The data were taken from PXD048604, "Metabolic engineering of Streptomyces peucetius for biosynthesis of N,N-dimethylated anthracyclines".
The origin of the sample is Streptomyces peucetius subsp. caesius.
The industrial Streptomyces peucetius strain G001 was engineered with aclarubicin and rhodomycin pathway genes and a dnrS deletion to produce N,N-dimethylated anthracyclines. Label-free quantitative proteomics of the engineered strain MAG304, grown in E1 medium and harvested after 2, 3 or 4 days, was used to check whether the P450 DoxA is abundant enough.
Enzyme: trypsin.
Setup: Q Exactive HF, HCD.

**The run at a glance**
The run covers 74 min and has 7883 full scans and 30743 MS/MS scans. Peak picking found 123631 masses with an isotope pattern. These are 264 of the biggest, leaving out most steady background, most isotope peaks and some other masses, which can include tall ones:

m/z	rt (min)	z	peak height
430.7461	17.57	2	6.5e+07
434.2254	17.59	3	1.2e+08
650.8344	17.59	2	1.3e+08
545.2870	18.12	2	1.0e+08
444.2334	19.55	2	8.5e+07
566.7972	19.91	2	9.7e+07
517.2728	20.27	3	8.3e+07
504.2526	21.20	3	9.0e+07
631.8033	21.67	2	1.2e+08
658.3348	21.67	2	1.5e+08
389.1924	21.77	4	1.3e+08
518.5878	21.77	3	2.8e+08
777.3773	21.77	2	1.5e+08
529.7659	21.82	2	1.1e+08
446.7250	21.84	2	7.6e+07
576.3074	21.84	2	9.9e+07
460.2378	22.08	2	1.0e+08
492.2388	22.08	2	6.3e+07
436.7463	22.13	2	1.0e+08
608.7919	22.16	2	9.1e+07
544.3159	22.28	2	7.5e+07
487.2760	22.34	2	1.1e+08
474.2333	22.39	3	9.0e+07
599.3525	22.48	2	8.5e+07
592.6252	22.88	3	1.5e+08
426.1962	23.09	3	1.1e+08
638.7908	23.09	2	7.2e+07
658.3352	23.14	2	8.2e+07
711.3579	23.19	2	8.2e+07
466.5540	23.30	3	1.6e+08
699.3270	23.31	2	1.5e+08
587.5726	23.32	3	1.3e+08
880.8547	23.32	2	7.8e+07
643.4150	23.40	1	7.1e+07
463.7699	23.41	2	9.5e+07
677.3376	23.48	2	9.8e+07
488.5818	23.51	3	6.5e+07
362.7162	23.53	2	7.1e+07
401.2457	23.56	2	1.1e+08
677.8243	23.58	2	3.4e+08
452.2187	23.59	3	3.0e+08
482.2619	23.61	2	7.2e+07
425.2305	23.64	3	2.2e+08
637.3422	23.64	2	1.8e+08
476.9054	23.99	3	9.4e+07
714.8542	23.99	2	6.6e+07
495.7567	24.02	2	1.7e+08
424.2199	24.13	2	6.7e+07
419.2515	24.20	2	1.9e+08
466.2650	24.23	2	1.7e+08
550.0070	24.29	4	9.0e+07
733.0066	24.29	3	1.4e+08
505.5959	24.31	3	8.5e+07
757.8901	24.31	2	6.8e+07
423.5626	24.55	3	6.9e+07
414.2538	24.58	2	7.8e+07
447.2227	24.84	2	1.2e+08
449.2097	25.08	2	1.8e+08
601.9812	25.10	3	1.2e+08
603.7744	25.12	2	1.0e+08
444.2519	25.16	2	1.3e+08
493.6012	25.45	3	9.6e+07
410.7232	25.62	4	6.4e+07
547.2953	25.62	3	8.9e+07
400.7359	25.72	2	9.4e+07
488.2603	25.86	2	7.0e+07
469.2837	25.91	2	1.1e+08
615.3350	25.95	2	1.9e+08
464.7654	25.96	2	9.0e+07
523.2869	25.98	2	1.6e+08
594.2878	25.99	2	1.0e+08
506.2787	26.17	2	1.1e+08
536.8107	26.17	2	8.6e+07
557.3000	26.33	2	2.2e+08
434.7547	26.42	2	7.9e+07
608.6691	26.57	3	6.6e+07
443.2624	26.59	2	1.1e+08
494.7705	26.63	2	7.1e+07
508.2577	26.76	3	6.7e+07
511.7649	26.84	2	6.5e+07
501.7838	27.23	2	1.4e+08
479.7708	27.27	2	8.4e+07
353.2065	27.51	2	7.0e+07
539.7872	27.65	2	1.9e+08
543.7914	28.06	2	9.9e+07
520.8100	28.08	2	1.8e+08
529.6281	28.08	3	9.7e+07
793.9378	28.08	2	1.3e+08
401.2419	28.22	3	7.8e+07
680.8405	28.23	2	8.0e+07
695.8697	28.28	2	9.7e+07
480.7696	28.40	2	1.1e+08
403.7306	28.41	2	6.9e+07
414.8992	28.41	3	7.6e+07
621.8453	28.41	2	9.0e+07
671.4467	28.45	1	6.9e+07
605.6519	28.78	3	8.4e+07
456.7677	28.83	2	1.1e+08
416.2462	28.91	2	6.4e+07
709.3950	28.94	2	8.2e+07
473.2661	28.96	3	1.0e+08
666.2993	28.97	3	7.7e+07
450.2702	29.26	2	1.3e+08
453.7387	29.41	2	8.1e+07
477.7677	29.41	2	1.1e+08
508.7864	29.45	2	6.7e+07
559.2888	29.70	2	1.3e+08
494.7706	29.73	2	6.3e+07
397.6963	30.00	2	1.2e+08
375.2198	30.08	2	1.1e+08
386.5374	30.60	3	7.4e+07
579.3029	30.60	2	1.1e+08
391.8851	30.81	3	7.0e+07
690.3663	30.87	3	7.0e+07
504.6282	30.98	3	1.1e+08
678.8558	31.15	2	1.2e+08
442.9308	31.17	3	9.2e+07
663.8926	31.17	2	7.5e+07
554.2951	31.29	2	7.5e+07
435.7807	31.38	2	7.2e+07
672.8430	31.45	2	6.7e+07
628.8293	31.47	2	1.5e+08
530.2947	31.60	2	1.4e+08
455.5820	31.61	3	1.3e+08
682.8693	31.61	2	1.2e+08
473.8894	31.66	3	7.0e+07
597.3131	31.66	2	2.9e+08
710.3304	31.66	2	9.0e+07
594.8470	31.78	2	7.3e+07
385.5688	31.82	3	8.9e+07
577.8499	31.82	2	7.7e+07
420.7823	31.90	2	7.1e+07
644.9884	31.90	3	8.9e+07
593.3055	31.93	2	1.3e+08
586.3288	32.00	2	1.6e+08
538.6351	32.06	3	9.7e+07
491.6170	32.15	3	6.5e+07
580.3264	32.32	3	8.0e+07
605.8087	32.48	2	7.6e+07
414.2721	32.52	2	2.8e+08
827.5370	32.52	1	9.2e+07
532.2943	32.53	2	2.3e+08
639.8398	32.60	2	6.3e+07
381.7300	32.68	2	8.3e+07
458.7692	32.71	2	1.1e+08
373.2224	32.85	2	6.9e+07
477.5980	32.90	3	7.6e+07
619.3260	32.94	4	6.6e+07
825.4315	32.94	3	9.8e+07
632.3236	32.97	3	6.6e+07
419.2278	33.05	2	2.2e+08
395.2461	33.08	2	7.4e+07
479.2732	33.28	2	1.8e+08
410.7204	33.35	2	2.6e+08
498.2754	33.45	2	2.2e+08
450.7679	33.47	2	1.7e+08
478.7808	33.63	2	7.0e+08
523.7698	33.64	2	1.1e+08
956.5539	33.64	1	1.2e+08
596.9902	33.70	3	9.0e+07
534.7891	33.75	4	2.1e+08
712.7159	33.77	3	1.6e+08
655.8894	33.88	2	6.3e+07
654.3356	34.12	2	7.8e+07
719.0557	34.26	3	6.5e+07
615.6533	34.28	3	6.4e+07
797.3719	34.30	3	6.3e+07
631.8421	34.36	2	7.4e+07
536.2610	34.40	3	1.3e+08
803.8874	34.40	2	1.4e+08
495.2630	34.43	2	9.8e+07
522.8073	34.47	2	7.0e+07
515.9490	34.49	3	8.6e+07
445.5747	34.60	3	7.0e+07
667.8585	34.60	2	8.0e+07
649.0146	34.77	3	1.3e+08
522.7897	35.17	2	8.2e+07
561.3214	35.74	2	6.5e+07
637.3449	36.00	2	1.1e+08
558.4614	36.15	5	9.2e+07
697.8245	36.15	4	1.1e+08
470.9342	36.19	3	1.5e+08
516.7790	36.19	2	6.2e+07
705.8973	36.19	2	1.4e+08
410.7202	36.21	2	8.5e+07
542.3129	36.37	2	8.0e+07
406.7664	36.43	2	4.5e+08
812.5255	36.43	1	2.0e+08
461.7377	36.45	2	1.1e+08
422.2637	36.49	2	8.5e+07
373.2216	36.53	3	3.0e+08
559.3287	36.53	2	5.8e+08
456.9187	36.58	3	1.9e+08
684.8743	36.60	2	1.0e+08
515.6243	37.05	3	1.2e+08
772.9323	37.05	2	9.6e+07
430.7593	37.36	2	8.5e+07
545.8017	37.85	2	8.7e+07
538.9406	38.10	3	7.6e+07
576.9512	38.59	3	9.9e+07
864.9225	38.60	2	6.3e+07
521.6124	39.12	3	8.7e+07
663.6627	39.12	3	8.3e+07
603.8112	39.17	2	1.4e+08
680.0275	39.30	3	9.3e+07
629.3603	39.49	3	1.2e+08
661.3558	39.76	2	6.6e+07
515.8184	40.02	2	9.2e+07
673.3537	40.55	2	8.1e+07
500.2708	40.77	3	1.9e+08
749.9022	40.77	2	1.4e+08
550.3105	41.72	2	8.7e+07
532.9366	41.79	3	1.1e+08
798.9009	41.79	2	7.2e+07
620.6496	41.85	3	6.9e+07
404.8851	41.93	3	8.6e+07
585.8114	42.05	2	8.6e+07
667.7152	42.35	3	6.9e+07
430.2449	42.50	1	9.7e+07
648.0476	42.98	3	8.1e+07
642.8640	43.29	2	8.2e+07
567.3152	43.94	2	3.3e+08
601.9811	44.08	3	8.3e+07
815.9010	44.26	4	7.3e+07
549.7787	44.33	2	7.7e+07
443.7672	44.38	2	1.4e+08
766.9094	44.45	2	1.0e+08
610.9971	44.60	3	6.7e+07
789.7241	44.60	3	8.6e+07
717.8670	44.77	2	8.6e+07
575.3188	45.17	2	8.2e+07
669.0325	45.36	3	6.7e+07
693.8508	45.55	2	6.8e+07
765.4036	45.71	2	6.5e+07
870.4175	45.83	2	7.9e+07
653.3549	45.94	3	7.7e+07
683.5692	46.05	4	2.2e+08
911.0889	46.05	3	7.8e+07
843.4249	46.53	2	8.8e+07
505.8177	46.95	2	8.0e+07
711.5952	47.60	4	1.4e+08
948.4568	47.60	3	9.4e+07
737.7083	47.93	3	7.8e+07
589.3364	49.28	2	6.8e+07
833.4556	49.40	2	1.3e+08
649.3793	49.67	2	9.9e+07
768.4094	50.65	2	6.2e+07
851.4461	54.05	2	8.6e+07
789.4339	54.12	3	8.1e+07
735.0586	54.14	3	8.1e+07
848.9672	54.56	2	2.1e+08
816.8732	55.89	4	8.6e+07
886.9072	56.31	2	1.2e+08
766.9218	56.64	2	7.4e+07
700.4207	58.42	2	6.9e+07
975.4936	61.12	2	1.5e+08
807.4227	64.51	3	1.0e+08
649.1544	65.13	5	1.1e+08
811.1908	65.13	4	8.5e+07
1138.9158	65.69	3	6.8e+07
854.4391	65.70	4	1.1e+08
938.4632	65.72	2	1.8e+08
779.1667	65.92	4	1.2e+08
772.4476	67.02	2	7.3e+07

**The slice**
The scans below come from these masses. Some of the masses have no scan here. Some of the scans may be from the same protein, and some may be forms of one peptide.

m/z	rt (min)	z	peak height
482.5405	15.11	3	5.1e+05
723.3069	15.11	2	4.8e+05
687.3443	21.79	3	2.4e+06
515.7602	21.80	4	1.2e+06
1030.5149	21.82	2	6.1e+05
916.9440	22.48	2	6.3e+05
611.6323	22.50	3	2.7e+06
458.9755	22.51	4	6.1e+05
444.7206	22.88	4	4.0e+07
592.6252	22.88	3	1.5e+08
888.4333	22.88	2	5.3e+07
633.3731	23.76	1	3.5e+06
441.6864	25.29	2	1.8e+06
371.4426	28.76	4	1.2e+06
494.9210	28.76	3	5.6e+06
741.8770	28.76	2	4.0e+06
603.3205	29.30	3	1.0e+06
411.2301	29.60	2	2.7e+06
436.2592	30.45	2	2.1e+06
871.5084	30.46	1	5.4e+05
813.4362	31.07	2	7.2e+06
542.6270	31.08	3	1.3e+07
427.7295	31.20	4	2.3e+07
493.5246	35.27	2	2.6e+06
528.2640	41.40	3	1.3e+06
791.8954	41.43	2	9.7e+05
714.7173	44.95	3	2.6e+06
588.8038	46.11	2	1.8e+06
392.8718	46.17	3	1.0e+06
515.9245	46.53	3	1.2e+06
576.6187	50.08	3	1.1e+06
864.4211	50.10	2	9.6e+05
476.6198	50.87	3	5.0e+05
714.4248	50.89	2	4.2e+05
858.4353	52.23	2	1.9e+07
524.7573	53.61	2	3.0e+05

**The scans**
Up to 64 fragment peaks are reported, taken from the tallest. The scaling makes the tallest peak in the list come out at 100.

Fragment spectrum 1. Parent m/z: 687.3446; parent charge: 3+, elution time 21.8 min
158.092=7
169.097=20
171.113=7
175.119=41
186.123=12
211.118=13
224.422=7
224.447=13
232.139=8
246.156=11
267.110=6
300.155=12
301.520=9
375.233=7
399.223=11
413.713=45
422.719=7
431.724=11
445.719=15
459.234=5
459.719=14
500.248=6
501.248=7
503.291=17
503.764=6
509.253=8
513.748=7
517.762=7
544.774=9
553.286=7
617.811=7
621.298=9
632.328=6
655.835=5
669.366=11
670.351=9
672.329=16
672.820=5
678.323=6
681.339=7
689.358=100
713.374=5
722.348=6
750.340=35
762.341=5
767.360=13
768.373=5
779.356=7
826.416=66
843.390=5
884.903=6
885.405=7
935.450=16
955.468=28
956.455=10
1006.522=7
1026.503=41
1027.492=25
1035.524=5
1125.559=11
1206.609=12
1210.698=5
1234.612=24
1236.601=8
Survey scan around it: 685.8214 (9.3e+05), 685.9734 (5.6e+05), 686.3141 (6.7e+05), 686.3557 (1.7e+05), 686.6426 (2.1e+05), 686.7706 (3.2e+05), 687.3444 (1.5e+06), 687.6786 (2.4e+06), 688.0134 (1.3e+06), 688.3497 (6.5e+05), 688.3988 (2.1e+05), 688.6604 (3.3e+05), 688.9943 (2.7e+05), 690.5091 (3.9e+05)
Peak labels: 175.119 y1 +R | 375.233 y3 +TV | 503.291 y4 +Q | 632.328 y5 +E | 689.358 y6 +G | 826.416 y7 +H | 413.713 y7^2 | 955.468 y8 +E | 1026.503 y9 +A | 513.748 y9^2 | 1125.559 y10 +V | 655.835 y11^2 +K[Carbamidomethyl] | 621.298 b5 | 750.340 b6 +E | 935.450 b7 +K[Carbamidomethyl] | 517.762 b8^2 +V | 553.286 b9^2 +A | 1234.612 b10 +E | 617.811 b10^2 | 779.356 b13^2 +HGE | 843.390 b14^2 +Q | 158.092 y1-17 | 672.329 y6-17 | 211.118 b2-17 | 459.234 b7-18^2 | 459.719 b7-17^2 | 509.253 b8-17^2 | 544.774 b9-17^2 | 884.903 b15-18^2 | 885.405 b15-17^2 | 722.348 a6 | 1206.609 a10 | 681.339 precursor-18^3 | 171.113 int. VA | 267.110 int. EH | 300.155 int. VAE
Putative peptide: ARETYEK[Carbamidomethyl]VAEHGEQTVR (0.90)

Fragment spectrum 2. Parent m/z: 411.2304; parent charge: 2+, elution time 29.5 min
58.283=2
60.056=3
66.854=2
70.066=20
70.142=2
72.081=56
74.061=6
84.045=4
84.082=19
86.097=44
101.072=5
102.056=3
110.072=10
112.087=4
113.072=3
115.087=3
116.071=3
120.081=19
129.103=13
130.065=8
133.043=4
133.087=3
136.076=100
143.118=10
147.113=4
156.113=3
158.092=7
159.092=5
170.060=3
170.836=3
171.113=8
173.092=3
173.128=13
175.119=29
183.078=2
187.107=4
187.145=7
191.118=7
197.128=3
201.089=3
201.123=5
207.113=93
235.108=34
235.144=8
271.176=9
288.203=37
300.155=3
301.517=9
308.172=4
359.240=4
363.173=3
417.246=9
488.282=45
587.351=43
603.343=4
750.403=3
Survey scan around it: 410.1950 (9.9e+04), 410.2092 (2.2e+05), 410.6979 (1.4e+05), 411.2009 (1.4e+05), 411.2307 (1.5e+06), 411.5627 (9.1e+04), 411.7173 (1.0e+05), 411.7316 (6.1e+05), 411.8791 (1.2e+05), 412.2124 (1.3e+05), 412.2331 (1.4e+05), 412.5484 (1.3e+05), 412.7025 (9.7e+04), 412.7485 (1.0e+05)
Peak labels: 175.119 y1 +R | 288.203 y2 +L | 417.246 y3 +E | 488.282 y4 +A | 587.351 y5 +V | 235.108 b2 +AY | 158.092 y1-17 | 271.176 y2-17 | 207.113 a2 | 143.118 int. VA-28 | 171.113 int. VA | 173.092 int. AE-28 | 183.078 int. AE-18 | 201.089 int. AE | 300.155 int. VAE | 72.081 imm V | 84.045 imm E-18 | 86.097 imm L/I | 102.056 imm E | 112.087 imm R-17 | 136.076 imm Y
Putative peptide: AYVAELR (0.99)

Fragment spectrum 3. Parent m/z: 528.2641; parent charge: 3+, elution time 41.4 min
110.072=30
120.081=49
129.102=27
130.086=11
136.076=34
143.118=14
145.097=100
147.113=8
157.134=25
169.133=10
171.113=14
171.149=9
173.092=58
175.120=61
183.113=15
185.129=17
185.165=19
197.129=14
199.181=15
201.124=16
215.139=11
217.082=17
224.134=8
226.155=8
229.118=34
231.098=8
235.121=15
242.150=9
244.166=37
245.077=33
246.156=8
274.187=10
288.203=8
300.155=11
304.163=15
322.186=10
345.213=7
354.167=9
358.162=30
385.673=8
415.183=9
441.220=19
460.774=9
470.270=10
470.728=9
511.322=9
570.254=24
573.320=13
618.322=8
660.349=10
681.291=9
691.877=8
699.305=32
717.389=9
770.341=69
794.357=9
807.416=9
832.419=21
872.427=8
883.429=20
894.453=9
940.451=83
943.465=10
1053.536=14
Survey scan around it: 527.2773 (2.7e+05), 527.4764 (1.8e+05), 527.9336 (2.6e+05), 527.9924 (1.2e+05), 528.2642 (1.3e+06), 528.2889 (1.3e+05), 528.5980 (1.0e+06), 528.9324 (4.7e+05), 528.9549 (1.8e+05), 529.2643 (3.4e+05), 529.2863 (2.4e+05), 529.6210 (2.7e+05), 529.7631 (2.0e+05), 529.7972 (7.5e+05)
Peak labels: 175.120 y1 +R | 304.163 y2 +E | 441.220 y3 +H | 570.254 y4 +E | 699.305 y5 +E | 770.341 y6 +A | 385.673 y6^2 | 883.429 y7 +L | 940.451 y8 +G | 470.728 y8^2 | 1053.536 y9 +L | 173.092 b2 +TA | 681.291 y5-18 | 145.097 a2 | 143.118 int. LG-28 | 157.134 int. AL-28 | 171.113 int. LG | 185.129 int. AL | 201.124 int. LD-28 | 217.082 int. DE-28 | 229.118 int. LD | 242.150 int. GLA | 245.077 int. DE | 300.155 int. ALD | 358.162 int. LDE | 415.183 int. DELG | 110.072 imm H
Putative peptide: TALDELGLAEEHER (0.99)

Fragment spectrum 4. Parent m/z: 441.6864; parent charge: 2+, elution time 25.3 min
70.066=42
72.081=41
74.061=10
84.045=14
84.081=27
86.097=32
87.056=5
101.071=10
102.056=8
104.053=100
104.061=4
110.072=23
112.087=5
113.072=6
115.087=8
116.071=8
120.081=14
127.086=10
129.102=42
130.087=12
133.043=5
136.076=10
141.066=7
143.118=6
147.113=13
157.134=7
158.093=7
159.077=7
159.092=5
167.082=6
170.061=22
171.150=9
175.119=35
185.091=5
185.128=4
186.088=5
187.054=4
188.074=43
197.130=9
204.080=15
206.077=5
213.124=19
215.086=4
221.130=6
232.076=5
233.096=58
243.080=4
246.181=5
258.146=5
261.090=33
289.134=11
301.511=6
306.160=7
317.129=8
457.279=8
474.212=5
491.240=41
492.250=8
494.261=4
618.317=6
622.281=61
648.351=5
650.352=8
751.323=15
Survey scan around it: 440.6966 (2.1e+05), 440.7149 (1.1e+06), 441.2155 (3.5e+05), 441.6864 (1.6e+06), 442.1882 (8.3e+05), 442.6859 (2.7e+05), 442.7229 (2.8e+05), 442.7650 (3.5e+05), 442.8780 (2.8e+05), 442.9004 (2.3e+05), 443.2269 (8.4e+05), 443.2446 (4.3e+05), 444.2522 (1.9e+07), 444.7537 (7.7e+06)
Peak labels: 175.119 y1 +R | 306.160 y2 +M | 491.240 y4 +GQ | 622.281 y5 +M | 751.323 y6 +E | 261.090 b2 +ME | 158.093 y1-17 | 289.134 y2-17 | 474.212 y4-17 | 243.080 b2-18 | 233.096 a2 | 317.129 int. MGQ | 84.045 imm E-18 | 101.071 imm Q | 102.056 imm E | 104.053 imm M | 112.087 imm R-17
Putative peptide: MEMGQMR (0.99)

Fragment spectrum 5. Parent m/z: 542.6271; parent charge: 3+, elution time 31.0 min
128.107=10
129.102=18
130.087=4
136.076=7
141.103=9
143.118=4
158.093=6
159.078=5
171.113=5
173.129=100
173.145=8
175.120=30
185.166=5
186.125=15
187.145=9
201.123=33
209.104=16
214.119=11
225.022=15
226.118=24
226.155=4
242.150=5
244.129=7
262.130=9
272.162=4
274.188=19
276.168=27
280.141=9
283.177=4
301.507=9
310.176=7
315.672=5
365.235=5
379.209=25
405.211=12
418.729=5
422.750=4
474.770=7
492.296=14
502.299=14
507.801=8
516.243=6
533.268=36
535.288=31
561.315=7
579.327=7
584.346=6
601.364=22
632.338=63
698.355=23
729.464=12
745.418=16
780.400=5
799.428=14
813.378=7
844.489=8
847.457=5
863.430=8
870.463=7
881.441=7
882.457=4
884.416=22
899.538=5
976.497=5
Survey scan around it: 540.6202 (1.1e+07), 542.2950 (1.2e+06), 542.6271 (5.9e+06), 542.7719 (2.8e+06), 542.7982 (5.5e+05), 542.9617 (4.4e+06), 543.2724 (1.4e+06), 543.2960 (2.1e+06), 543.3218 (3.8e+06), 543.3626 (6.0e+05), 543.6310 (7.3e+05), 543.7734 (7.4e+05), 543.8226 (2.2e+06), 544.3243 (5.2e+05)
Peak labels: 175.120 y1 +R | 276.168 y2 +T | 405.211 y3 +E | 533.268 y4 +Q | 632.338 y5 +V | 745.418 y6 +I | 209.104 b2 +HA | 280.141 b3 +A | 379.209 b4 +V | 492.296 b5 +L | 579.327 b6 +S | 780.400 b9 +SGG | 881.441 b10 +T | 158.093 y1-17 | 516.243 y4-17 | 262.130 b3-18 | 561.315 b6-18 | 272.162 int. GTI
Putative peptide: HAAVLSSGGTIVQETR (0.99)
Looks chimeric with: AGLDKVVEVR/2 at m/z 543.32, with 242.150 b3 | 274.188 y2 | 502.299 y4 | 601.364 y5 | 729.464 y6 | 844.489 y7

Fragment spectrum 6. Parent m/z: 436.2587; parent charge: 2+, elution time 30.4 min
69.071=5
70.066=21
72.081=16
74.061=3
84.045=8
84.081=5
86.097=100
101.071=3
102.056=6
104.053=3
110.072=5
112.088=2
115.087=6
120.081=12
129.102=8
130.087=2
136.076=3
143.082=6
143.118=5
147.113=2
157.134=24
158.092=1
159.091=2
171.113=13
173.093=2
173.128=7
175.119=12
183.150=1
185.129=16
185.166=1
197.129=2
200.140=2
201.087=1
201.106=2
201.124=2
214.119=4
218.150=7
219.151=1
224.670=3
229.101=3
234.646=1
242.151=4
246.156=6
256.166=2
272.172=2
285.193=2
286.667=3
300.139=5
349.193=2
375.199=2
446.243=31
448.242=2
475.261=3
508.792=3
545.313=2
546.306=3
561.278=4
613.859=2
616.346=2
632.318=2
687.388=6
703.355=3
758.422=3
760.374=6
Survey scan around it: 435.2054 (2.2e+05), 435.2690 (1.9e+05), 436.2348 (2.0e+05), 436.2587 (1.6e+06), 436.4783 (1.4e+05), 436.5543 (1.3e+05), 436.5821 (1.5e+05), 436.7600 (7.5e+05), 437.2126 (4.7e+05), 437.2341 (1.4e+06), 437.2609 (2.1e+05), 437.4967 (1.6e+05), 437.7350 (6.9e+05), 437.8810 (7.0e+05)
Peak labels: 147.113 y1 +K | 218.150 y2 +A | 349.193 y3 +M | 446.243 y4 +P | 545.313 y5 +V | 616.346 y6 +A | 687.388 y7 +A | 758.422 y8 +A | 185.129 b2 +IA | 256.166 b3 +A | 129.102 y1-18 | 130.087 y1-17 | 200.140 y2-18 | 201.124 y2-17 | 157.134 a2 | 115.087 int. AA-28 | 143.082 int. AA | 143.118 int. AV-28 | 171.113 int. AV | 197.129 int. VP | 201.106 int. PM-28 | 214.119 int. AAA | 229.101 int. PM | 242.151 int. AAV | 300.139 int. PMA | 70.066 imm P | 72.081 imm V | 84.081 imm K-17 | 86.097 imm L/I | 104.053 imm M
Putative peptide: IAAAVPMAK (0.99)

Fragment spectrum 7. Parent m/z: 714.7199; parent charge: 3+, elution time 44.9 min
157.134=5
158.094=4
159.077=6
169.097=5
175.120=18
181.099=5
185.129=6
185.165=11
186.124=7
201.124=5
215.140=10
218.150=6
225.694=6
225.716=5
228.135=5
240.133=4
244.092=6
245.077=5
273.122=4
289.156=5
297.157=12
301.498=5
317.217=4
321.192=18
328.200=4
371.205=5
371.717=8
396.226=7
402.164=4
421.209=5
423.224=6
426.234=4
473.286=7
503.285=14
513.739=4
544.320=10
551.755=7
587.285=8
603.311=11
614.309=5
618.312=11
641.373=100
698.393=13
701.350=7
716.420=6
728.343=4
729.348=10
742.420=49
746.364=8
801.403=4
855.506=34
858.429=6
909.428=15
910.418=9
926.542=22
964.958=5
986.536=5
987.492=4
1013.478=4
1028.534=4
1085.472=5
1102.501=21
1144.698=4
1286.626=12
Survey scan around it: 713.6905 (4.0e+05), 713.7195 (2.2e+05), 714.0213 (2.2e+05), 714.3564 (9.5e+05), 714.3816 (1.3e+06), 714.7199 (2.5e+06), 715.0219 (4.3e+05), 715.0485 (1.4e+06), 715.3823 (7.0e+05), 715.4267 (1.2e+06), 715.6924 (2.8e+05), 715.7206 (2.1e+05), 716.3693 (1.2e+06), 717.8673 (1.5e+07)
Peak labels: 175.120 y1 +R | 473.286 y4 +QVA | 544.320 y5 +A | 641.373 y6 +P | 321.192 y6^2 | 742.420 y7 +T | 371.717 y7^2 | 855.506 y8 +I | 926.542 y9 +A | 159.077 b2 +SA | 273.122 b3 +N | 402.164 b4 +E | 858.429 b9 | 1102.501 b11 +DE | 551.755 b11^2 | 1286.626 b13 +LA | 158.094 y1-17 | 328.200 y3-17 | 421.209 b9-17^2 | 1085.472 b11-17 | 157.134 int. AL-28 | 169.097 int. PA | 185.129 int. AL | 186.124 int. GK | 215.140 int. IT | 228.135 int. QV | 244.092 int. NE | 245.077 int. DE | 297.157 int. PAQ | 396.226 int. PAQV
Putative peptide: SANESGKALDELAITPAQVAR at M+1 (0.90)

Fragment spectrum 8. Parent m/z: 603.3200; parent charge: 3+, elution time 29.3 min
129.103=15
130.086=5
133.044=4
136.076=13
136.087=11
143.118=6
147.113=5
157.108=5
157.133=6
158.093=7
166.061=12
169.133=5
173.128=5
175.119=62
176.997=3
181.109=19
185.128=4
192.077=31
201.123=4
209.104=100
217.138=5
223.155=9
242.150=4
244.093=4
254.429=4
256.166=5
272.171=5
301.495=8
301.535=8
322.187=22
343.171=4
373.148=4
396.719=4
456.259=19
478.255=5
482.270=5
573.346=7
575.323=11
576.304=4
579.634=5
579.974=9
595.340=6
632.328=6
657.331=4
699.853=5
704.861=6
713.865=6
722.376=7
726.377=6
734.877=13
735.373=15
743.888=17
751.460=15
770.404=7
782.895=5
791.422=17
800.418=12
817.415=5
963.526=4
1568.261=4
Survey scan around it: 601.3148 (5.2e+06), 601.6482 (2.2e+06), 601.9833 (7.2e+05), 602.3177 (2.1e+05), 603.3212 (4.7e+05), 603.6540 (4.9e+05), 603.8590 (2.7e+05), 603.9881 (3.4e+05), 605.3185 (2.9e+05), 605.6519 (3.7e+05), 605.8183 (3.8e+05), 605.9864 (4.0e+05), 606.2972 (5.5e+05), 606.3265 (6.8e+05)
Peak labels: 175.119 y1 +R | 573.346 y4 +RIE | 743.888 y12^2 | 209.104 b2 +AH | 322.187 b3 +I | 817.415 b14^2 | 157.108 y1-18 | 158.093 y1-17 | 478.255 y7-18^2 | 699.853 y11-17^2 | 734.877 y12-18^2 | 735.373 y12-17^2 | 791.422 y13-18^2 | 181.109 a2 | 157.133 int. IA-28 | 185.128 int. IA | 256.166 int. IAA
Putative peptide: AHIAALEEERDRIER (0.70); alternatively something else (0.30)

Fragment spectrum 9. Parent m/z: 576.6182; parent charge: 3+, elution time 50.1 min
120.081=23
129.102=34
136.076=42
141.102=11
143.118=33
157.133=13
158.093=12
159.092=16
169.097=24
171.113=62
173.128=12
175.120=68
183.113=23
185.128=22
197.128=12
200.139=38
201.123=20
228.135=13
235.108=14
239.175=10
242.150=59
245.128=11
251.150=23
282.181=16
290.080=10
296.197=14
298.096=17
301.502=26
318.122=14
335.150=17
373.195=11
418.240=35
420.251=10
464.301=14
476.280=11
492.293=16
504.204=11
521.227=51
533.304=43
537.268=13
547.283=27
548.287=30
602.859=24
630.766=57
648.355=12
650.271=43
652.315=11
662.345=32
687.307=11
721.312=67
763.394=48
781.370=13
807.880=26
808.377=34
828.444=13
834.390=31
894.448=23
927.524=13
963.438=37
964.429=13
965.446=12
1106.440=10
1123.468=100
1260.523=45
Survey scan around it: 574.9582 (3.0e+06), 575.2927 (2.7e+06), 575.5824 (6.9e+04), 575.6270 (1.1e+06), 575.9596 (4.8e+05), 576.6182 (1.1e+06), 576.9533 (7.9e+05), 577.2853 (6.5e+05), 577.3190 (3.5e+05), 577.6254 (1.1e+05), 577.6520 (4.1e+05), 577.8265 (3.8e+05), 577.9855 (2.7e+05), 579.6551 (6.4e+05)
Peak labels: 175.120 y1 +R | 335.150 y2 +C[Carbamidomethyl] | 521.227 y3 +W | 650.271 y4 +E | 721.312 y5 +A | 834.390 y6 +I | 963.438 y7 +E | 1123.468 y8 +C[Carbamidomethyl] | 1260.523 y9 +H | 630.766 y9^2 | 687.307 y10^2 +L | 807.880 y13^2 +GLA | 171.113 b2 +IG | 894.448 b8 | 158.093 y1-17 | 318.122 y2-17 | 504.204 y3-17 | 1106.440 y8-17 | 143.118 a2 | 157.133 int. LA-28 | 185.128 int. LA | 242.150 int. GLA | 251.150 int. LH | 290.080 int. C[Carbamidomethyl]E | 298.096 int. HC[Carbamidomethyl] | 159.092 imm W | 808.377 y13^2 isotope
Putative peptide: IGLALHC[Carbamidomethyl]EIAEWC[Carbamidomethyl]R (0.98)

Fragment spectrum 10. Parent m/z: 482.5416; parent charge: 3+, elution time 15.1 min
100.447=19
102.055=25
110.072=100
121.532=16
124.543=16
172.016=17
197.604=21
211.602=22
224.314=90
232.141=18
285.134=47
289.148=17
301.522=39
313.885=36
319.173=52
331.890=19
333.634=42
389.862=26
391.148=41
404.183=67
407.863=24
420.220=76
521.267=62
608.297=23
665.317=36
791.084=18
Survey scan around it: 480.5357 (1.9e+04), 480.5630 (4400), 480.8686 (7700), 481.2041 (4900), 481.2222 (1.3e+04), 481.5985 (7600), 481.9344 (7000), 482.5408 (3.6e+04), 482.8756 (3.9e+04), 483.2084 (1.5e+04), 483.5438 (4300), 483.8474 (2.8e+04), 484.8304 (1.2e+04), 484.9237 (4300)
Peak labels: 232.141 y2 +GR | 319.173 y3 +S | 420.220 y4 +T | 521.267 y5 +T | 608.297 y6 +S | 665.317 y7 +G | 285.134 b2 +HF | 211.602 b3^2 +H | 333.634 b5^2 +ED | 391.148 b6^2 +D | 404.183 b3-18 | 102.055 imm E | 110.072 imm H
Putative peptide: HFHEDDGSTTSGR (0.99)

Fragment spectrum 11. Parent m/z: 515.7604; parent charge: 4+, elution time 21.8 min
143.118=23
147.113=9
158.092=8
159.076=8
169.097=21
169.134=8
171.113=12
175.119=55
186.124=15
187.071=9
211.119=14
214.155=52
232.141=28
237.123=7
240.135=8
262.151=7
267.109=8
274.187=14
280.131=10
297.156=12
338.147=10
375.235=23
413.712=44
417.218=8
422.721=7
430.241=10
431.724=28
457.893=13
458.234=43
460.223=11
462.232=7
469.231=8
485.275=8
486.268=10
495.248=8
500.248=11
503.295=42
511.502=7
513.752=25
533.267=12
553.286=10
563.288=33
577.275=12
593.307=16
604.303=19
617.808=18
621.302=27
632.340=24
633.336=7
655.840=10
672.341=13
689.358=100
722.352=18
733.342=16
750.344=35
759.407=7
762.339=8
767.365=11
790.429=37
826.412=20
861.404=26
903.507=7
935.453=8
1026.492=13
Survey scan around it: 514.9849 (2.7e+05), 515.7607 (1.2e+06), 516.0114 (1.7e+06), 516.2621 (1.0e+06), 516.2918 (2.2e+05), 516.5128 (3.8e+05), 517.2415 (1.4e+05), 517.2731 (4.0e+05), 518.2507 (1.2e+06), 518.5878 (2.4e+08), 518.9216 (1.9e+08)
Same neutral mass as scan 1, in a different charge state and at about the same time. Shared peaks include that scan's y4, y5, y6, y7, y7^2, y9, y9^2 and y11^2.
Peak labels: 175.119 y1 +R | 274.187 y2 +V | 375.235 y3 +T | 503.295 y4 +Q | 632.340 y5 +E | 689.358 y6 +G | 826.412 y7 +H | 413.712 y7^2 | 1026.492 y9 +AE | 513.752 y9^2 | 563.288 y10^2 +V | 655.840 y11^2 +K[Carbamidomethyl] | 458.234 b4 | 621.302 b5 +Y | 750.344 b6 +E | 935.453 b7 +K[Carbamidomethyl] | 553.286 b9^2 +VA | 617.808 b10^2 +E | 457.893 b11^3 +H | 158.092 y1-17 | 485.275 y4-18 | 486.268 y4-17 | 672.341 y6-17 | 469.231 y8-18^2 | 211.119 b2-17 | 430.241 a4 | 593.307 a5 | 722.352 a6 | 511.502 precursor-17^4 | 143.118 int. VA-28 | 159.076 int. GE-28 | 171.113 int. VA | 187.071 int. GE | 267.109 int. EH | 338.147 int. AEH
Putative peptide: ARETYEK[Carbamidomethyl]VAEHGEQTVR (0.90)

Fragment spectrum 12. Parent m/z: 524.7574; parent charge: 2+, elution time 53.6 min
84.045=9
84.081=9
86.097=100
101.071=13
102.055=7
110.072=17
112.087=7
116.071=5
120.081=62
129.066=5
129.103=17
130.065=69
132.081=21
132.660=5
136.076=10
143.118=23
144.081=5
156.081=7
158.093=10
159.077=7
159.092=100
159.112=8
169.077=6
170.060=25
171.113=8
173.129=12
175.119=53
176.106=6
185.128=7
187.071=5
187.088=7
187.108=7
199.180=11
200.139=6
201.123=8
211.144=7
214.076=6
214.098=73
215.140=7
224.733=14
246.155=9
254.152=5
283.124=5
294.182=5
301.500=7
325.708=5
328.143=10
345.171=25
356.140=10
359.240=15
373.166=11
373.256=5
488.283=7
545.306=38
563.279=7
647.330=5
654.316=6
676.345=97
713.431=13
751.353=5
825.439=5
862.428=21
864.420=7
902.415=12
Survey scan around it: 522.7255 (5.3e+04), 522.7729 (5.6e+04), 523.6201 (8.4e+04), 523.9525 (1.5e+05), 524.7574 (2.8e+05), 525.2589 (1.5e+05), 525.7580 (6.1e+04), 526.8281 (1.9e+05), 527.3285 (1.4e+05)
Peak labels: 175.119 y1 +R | 246.155 y2 +A | 359.240 y3 +L | 488.283 y4 +E | 545.306 y5 +G | 676.345 y6 +M | 862.428 y7 +W | 373.166 b2 +WW | 158.093 y1-17 | 345.171 a2 | 159.077 int. GE-28 | 185.128 int. LA | 187.071 int. GE | 84.045 imm E-18 | 86.097 imm L/I | 102.055 imm E | 112.087 imm R-17 | 159.092 imm W
Putative peptide: WWMGELAR (0.99)

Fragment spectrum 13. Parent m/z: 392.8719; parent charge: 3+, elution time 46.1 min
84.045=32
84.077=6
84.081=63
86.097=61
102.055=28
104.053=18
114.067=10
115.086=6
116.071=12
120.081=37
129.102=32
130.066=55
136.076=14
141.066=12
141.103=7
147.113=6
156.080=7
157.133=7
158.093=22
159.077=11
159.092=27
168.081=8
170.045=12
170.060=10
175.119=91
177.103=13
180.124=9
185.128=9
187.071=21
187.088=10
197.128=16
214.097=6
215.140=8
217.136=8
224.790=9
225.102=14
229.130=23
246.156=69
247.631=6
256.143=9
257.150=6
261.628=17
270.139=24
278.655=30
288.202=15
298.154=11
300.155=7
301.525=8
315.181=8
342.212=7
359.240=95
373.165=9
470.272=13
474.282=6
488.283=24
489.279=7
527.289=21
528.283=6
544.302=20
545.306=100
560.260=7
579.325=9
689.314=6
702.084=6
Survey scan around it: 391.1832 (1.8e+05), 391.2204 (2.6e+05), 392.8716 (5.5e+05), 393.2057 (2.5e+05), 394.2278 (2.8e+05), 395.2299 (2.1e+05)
Relative to scan 12, this peptide measures about 128.09 Da heavier. Recurring here: scan 12's y1, y2, y3, y4 and y5.
Peak labels: 175.119 y1 +R | 246.156 y2 +A | 359.240 y3 +L | 180.124 y3^2 | 488.283 y4 +E | 545.306 y5 +G | 315.181 b2 +KW | 158.093 b2^2 | 229.130 y2-17 | 342.212 y3-17 | 470.272 y4-18 | 527.289 y5-18 | 528.283 y5-17 | 298.154 b2-17 | 157.133 int. LA-28 | 159.077 int. GE-28 | 185.128 int. LA | 187.071 int. GE | 300.155 int. GEL | 373.165 int. WW | 84.045 imm E-18 | 84.081 imm K-17 | 86.097 imm L/I | 102.055 imm E | 104.053 imm M | 159.092 imm W
Putative peptide: KWWMGELAR (0.99)

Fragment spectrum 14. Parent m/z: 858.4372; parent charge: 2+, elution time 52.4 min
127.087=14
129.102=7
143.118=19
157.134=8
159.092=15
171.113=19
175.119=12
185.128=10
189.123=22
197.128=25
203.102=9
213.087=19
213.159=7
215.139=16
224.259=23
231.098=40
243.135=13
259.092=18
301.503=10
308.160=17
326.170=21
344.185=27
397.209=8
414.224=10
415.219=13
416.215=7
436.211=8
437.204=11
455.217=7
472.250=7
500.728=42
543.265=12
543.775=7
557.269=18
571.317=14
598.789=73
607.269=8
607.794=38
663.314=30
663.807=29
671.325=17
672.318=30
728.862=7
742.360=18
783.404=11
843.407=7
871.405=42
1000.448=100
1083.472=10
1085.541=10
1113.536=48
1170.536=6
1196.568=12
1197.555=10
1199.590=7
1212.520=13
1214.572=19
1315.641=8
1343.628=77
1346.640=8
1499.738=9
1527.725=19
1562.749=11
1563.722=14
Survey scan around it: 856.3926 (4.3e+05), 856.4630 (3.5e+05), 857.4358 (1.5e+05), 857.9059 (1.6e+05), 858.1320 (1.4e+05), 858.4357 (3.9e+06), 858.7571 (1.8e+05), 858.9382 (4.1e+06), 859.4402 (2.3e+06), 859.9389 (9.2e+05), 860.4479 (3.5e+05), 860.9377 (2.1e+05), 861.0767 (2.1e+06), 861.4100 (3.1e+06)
Peak labels: 189.123 y2 +VA | 414.224 b3 +AWR | 671.325 b6 +GEA | 742.360 b7 +A | 871.405 b8 +E | 436.211 b8^2 | 1000.448 b9 +E | 500.728 b9^2 | 1113.536 b10 +L | 557.269 b10^2 | 1214.572 b11 +T | 607.794 b11^2 | 1343.628 b12 +E | 672.318 b12^2 | 728.862 b13^2 +I | 1527.725 b14 +A | 171.113 y2-18 | 1196.568 b11-18 | 1197.555 b11-17 | 598.789 b11-18^2 | 663.314 b12-18^2 | 663.807 b12-17^2 | 843.407 a8 | 1085.541 a10 | 1499.738 a14 | 157.134 int. IA-28 | 185.128 int. IA | 197.128 int. LT-18 | 203.102 int. TE-28 | 213.087 int. TE-18 | 215.139 int. LT | 231.098 int. TE | 243.135 int. EL | 259.092 int. EE | 415.219 int. TEIA | 159.092 imm W
Putative peptide: AWRGEAAEELTEIAVA (0.50); alternatively AWRGEAAEEITEIAVA (0.50)

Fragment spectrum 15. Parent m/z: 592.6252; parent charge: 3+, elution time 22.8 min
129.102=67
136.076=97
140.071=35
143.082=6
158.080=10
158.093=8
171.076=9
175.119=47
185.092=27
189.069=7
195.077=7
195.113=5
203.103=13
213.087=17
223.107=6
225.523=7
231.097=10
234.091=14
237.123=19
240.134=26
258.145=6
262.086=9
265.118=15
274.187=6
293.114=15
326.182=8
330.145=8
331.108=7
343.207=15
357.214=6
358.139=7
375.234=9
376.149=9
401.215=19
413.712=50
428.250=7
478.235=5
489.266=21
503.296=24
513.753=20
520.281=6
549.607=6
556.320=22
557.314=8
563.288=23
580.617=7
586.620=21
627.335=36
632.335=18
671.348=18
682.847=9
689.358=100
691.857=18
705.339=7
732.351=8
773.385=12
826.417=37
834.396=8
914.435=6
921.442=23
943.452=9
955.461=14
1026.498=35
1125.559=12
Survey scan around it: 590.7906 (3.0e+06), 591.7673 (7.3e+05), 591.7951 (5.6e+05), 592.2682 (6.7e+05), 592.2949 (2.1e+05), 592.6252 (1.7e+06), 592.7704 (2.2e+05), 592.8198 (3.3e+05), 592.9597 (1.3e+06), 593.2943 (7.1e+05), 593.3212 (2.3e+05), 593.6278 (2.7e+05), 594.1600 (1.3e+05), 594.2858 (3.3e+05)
Relative to scan 1, this peptide measures about 284.16 Da lighter. The peaks in common include that scan's y5, y6, y7, y7^2, y8, y9, y9^2 and y10.
Peak labels: 175.119 y1 +R | 274.187 y2 +V | 375.234 y3 +T | 503.296 y4 +Q | 632.335 y5 +E | 689.358 y6 +G | 826.417 y7 +H | 413.712 y7^2 | 955.461 y8 +E | 478.235 y8^2 | 1026.498 y9 +A | 513.753 y9^2 | 1125.559 y10 +V | 563.288 y10^2 | 627.335 y11^2 +K | 691.857 y12^2 +E | 773.385 y13^2 +Y | 549.607 y14^3 +T | 231.097 b2 +ET | 158.093 y1-17 | 671.348 y6-18 | 682.847 y12-18^2 | 213.087 b2-18 | 376.149 b3-18 | 732.351 b6-18 | 203.103 a2 | 586.620 precursor-18^3 | 237.123 int. TY-28 | 240.134 int. EK-18 | 258.145 int. EK | 265.118 int. TY | 293.114 int. YE | 357.214 int. EKV | 428.250 int. EKVA | 520.281 int. YEKV | 136.076 imm Y
Putative peptide: ETYEKVAEHGEQTVR (0.99)

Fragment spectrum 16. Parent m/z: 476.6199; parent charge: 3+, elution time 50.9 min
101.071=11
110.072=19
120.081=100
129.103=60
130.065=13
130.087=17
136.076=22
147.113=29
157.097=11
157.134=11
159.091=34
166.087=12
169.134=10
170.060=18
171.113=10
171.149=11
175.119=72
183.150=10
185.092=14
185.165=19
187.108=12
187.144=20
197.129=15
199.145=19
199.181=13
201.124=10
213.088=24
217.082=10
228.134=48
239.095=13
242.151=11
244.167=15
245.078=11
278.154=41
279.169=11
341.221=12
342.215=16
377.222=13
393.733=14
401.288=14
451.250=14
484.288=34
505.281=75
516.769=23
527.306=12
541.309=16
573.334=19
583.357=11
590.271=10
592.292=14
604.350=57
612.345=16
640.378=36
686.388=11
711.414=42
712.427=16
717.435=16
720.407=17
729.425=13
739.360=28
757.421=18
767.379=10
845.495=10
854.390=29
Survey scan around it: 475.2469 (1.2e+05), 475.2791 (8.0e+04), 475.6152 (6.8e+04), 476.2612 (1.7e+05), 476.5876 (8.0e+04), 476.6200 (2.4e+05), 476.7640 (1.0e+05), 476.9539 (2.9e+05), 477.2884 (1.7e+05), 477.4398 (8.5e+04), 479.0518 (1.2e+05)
Peak labels: 147.113 y1 +K | 278.154 y2 +M | 377.222 y3 +V | 505.281 y5 +GA | 604.350 y6 +V | 717.435 y7 +L | 845.495 y9 +GA | 342.215 b4 | 484.288 b6 +AA | 583.357 b7 +V | 640.378 b8 +G | 711.414 b9 +A | 129.103 y1-18 | 130.087 y1-17 | 228.134 int. AVG | 242.151 int. VAA | 341.221 int. VAAV
Putative peptide: GGKVAAVGALVGAVMK (0.99)

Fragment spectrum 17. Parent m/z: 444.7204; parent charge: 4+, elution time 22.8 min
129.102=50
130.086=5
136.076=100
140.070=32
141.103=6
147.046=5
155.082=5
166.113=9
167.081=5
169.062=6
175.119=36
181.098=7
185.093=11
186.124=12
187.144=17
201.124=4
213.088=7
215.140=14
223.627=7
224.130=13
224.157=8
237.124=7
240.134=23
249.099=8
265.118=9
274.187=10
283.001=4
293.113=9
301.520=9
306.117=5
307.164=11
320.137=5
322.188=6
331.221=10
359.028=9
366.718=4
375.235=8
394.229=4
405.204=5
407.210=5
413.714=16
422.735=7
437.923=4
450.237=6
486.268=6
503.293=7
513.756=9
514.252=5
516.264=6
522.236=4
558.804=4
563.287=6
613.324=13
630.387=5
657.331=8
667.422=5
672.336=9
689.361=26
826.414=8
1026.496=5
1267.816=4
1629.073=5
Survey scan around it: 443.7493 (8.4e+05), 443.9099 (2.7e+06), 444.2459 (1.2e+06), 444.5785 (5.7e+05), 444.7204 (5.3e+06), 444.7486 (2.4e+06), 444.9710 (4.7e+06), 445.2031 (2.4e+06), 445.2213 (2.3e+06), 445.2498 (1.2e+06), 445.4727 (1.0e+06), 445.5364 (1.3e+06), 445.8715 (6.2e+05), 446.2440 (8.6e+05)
Same neutral mass as scan 15, at another charge and at about the same time. The peaks in common include that scan's y3, y4, y6, y7, y7^2, y9, y9^2 and y10^2.
Peak labels: 175.119 y1 +R | 274.187 y2 +V | 375.235 y3 +T | 503.293 y4 +Q | 689.361 y6 +GE | 826.414 y7 +H | 413.714 y7^2 | 1026.496 y9 +AE | 513.756 y9^2 | 563.287 y10^2 +V | 486.268 y4-17 | 672.336 y6-17 | 405.204 y7-17^2 | 213.088 b2-18 | 136.076 imm Y
Putative peptide: ETYEKVAEHGEQTVR (0.99)

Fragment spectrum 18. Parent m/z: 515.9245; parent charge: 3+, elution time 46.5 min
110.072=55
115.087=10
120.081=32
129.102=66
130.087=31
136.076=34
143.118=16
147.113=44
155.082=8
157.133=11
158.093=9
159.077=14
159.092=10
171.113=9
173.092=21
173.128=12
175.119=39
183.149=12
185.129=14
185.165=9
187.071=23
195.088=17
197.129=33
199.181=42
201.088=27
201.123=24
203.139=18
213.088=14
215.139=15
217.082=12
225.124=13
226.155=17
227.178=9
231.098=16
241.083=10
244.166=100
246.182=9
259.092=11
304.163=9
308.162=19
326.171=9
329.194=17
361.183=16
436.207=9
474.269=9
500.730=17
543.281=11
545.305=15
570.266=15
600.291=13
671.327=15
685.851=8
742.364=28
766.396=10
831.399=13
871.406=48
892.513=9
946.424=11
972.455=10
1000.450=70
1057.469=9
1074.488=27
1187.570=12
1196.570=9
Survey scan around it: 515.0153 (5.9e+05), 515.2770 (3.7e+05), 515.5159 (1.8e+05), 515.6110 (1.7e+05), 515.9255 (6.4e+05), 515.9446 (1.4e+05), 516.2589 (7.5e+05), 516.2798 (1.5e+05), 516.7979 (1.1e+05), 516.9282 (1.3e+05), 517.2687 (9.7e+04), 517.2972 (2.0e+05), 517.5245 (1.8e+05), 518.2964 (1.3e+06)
Peak labels: 203.139 y2 +IA | 600.291 b5 | 671.327 b6 +A | 742.364 b7 +A | 871.406 b8 +E | 436.207 b8^2 | 1000.450 b9 +E | 500.730 b9^2 | 185.129 y2-18 | 1196.570 b11-18 | 972.455 a9 | 159.092 imm W
Putative peptide: AWRGEAAEELTEIA (0.45); alternatively AWRGEAAEEITEIA (0.45)

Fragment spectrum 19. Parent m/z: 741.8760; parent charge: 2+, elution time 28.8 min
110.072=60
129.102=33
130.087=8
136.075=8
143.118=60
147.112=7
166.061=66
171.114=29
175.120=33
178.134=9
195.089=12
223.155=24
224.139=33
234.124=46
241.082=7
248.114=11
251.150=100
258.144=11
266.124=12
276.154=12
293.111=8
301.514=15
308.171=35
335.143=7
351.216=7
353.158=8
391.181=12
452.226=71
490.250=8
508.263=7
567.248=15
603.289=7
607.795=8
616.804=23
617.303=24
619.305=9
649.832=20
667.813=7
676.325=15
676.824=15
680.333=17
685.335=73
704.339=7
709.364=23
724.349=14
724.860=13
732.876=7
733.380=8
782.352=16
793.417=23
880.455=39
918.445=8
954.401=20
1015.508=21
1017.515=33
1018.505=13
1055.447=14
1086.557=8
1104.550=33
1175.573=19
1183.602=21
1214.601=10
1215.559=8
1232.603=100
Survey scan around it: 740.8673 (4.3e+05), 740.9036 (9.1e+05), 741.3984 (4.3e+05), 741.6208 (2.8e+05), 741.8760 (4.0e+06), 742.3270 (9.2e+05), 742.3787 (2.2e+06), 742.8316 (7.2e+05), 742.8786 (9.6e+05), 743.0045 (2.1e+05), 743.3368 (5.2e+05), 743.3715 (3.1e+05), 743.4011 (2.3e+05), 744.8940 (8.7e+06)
Peak labels: 175.120 y1 +R | 452.226 y3 +YN | 567.248 y4 +D | 680.333 y5 +L | 793.417 y6 +L | 880.455 y7 +S | 1017.515 y8 +H | 1104.550 y9 +S | 1175.573 y10 +A | 1232.603 y11 +G | 616.804 y11^2 | 685.335 y12^2 +H | 251.150 b2 +IH | 308.171 b3 +G | 603.289 b6 +ASH | 1214.601 y11-18 | 1215.559 y11-17 | 607.795 y11-18^2 | 676.325 y12-18^2 | 676.824 y12-17^2 | 223.155 a2 | 732.876 precursor-18^2 | 195.089 int. HG | 266.124 int. HGA | 353.158 int. HGAS | 110.072 imm H | 136.075 imm Y | 617.303 y11^2 isotope | 733.380 precursor-18^2 isotope
Putative peptide: IHGASHSLLDYNR (0.99)
Looks chimeric with: GIEETGDYEVDEK/2 at m/z 742.33, with 147.112 y1 | 171.114 b2 | 276.154 y2 | 391.181 y3 | 490.250 y4 | 782.352 y6 | 954.401 y8 | 1055.447 y9

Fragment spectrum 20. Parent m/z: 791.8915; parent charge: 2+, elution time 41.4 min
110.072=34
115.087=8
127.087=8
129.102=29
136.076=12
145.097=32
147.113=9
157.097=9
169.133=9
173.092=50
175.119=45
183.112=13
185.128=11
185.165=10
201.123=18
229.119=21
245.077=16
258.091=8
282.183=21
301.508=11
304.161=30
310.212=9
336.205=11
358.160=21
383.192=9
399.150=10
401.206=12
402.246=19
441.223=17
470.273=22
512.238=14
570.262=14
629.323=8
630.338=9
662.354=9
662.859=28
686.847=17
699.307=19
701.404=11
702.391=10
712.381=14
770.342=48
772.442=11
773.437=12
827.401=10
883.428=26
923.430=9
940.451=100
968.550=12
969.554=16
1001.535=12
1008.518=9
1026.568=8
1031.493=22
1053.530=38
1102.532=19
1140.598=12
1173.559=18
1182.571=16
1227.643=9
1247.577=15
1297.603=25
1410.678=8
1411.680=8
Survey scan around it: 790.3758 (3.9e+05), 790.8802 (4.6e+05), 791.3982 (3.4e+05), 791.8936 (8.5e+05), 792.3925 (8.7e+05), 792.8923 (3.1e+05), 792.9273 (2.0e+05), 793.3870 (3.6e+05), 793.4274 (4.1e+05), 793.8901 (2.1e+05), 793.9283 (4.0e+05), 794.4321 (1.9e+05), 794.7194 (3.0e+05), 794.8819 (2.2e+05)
Same neutral mass as scan 3, at another charge and at about the same time. Recurring here: that scan's y2, y3, y4, y5, y6, y7, y8 and y9.
Peak labels: 175.119 y1 +R | 304.161 y2 +E | 441.223 y3 +H | 570.262 y4 +E | 699.307 y5 +E | 770.342 y6 +A | 883.428 y7 +L | 940.451 y8 +G | 1053.530 y9 +L | 1182.571 y10 +E | 1297.603 y11 +D | 1410.678 y12 +L | 173.092 b2 +TA | 401.206 b4 +LD | 923.430 y8-17 | 383.192 b4-18 | 512.238 b5-18 | 145.097 a2 | 185.128 int. AL | 201.123 int. LD-28 | 229.119 int. LD | 245.077 int. DE | 358.160 int. LDE | 110.072 imm H | 1411.680 y12 isotope
Putative peptide: TALDELGLAEEHER (0.99)

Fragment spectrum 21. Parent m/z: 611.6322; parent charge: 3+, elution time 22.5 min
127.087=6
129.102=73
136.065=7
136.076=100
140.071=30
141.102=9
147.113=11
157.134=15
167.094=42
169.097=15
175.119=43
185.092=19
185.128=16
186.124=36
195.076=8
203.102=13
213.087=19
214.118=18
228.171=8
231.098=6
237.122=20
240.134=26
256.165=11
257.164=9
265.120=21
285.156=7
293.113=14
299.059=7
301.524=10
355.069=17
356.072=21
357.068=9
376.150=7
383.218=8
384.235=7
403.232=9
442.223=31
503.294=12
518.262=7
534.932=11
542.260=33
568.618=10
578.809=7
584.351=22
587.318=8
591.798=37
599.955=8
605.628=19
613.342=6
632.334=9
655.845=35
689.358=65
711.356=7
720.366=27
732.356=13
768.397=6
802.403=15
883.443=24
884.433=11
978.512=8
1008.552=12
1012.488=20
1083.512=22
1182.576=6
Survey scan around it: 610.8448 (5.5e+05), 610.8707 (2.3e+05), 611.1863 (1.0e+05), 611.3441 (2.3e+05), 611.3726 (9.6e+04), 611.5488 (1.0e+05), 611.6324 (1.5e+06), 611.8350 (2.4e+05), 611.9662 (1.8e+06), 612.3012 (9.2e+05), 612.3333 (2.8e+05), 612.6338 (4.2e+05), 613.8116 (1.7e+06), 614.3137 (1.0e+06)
Against scan 15, the neutral mass is about 57.02 Da heavier. The peaks in common include that scan's b2, y1, y4, y5 and y6. Moved by the same mass, divided by the ion's charge: scan 15's y7 to 883.443, y7^2 to 442.223, y8 to 1012.488, y9 to 1083.512, y9^2 to 542.260.
Peak labels: 175.119 y1 +R | 503.294 y4 +QTV | 632.334 y5 +E | 689.358 y6 +G | 883.443 y7 +H[Carbamidomethyl] | 442.223 y7^2 | 1012.488 y8 +E | 1083.512 y9 +A | 542.260 y9^2 | 1182.576 y10 +V | 591.798 y10^2 | 655.845 y11^2 +K | 720.366 y12^2 +E | 534.932 y13^3 +Y | 568.618 y14^3 +T | 231.098 b2 +ET | 257.164 y2-17 | 711.356 y12-18^2 | 213.087 b2-18 | 376.150 b3-18 | 732.356 b6-18 | 203.102 a2 | 605.628 precursor-18^3 | 228.171 int. KV | 237.122 int. TY-28 | 265.120 int. TY | 293.113 int. YE | 136.076 imm Y
Putative peptide: ETYEKVAEH[Carbamidomethyl]GEQTVR (0.90)

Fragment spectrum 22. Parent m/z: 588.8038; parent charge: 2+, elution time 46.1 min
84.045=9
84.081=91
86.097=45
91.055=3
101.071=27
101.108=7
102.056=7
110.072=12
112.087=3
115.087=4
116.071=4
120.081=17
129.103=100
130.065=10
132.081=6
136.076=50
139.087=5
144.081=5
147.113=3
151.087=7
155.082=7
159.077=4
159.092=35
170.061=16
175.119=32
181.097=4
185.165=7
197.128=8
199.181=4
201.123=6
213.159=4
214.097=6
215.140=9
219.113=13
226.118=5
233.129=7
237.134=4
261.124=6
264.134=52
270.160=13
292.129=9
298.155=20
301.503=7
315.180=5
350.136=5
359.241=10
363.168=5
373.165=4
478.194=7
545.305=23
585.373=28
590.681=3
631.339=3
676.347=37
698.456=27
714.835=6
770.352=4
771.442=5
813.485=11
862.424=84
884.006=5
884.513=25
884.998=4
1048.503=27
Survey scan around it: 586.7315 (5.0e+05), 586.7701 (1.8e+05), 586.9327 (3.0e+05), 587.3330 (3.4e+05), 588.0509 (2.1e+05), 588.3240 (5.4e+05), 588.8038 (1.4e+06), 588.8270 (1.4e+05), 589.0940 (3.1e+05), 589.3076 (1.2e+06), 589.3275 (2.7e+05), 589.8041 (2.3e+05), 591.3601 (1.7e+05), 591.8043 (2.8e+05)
The same neutral mass as scan 13, at another charge and at about the same time. Recurring here: that scan's b2, y1, y3 and y5.
Peak labels: 175.119 y1 +R | 359.241 y3 +LA | 545.305 y5 +GE | 676.347 y6 +M | 862.424 y7 +W | 1048.503 y8 +W | 315.180 b2 +KW | 298.155 b2-17 | 101.108 a1 | 84.045 imm E-18 | 84.081 imm K-17 | 86.097 imm L/I | 102.056 imm E | 112.087 imm R-17 | 159.092 imm W
Putative peptide: KWWMGELAR (0.99)

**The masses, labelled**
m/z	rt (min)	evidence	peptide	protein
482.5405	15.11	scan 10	HFHEDDGSTTSGR	gatB
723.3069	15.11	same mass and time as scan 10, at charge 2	HFHEDDGSTTSGR	gatB
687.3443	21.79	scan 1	ARETYEK[Carbamidomethyl]VAEHGEQTVR	Heparin-binding hemagglutinin (A0ABY6I8D3)
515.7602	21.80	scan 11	ARETYEK[Carbamidomethyl]VAEHGEQTVR	Heparin-binding hemagglutinin (A0ABY6I8D3)
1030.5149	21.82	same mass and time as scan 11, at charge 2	ARETYEK[Carbamidomethyl]VAEHGEQTVR	Heparin-binding hemagglutinin (A0ABY6I8D3)
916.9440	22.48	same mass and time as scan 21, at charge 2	ETYEKVAEH[Carbamidomethyl]GEQTVR	Heparin-binding hemagglutinin (A0ABY6I8D3)
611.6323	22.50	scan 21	ETYEKVAEH[Carbamidomethyl]GEQTVR	Heparin-binding hemagglutinin (A0ABY6I8D3)
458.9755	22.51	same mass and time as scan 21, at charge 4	ETYEKVAEH[Carbamidomethyl]GEQTVR	Heparin-binding hemagglutinin (A0ABY6I8D3)
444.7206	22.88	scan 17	ETYEKVAEHGEQTVR	Heparin-binding hemagglutinin (A0ABY6I8D3)
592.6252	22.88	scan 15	ETYEKVAEHGEQTVR	Heparin-binding hemagglutinin (A0ABY6I8D3)
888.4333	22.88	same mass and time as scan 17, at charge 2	ETYEKVAEHGEQTVR	Heparin-binding hemagglutinin (A0ABY6I8D3)
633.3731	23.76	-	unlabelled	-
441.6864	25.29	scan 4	MEMGQMR	gatB
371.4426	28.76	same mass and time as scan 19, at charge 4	IHGASHSLLDYNR	gatB
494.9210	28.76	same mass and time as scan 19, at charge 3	IHGASHSLLDYNR	gatB
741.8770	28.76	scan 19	IHGASHSLLDYNR	gatB
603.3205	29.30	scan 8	AHIAALEEERDRIER (uncertain)	-
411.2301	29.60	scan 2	AYVAELR	gatB
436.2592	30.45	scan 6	IAAAVPMAK	-
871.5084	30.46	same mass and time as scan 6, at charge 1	IAAAVPMAK	-
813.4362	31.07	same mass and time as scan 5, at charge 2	HAAVLSSGGTIVQETR	gatB
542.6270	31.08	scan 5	HAAVLSSGGTIVQETR	gatB
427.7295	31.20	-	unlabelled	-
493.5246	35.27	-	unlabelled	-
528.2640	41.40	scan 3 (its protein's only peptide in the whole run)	TALDELGLAEEHER	Globin (A0ABY6I860) (rests on one peptide)
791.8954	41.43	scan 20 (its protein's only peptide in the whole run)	TALDELGLAEEHER	Globin (A0ABY6I860) (rests on one peptide)
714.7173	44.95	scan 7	SANESGKALDELAITPAQVAR at M+1	gatB
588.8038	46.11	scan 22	KWWMGELAR	gatB
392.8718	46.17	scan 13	KWWMGELAR	gatB
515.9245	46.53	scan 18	AWRGEAAEELTEIA (I or L uncertain)	Heparin-binding hemagglutinin (A0ABY6I8D3)
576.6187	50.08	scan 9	IGLALHC[Carbamidomethyl]EIAEWC[Carbamidomethyl]R	gatB
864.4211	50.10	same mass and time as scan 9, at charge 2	IGLALHC[Carbamidomethyl]EIAEWC[Carbamidomethyl]R	gatB
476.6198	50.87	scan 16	GGKVAAVGALVGAVMK	gatB
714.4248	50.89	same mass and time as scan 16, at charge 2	GGKVAAVGALVGAVMK	gatB
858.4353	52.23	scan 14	AWRGEAAEELTEIAVA (I or L uncertain)	Heparin-binding hemagglutinin (A0ABY6I8D3)
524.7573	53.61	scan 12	WWMGELAR	gatB

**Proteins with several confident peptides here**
- Scans 1, 11, 14, 15, 17, 18 and 21: 4 peptides of Heparin-binding hemagglutinin (OGH68_16720, A0ABY6I8D3). These scans cover residues 115-147 of its 204 residues.
- Scans 2, 4, 5, 7, 9, 10, 12, 13, 16, 19 and 22: 10 peptides of Aspartyl/glutamyl-tRNA(Asn/Gln) amidotransferase subunit B (gatB, A0ABY6ICH0). These scans cover residues 75-88, 154-166, 192-198, 211-217, 258-286, 368-397 and 464-479 of its 503 residues.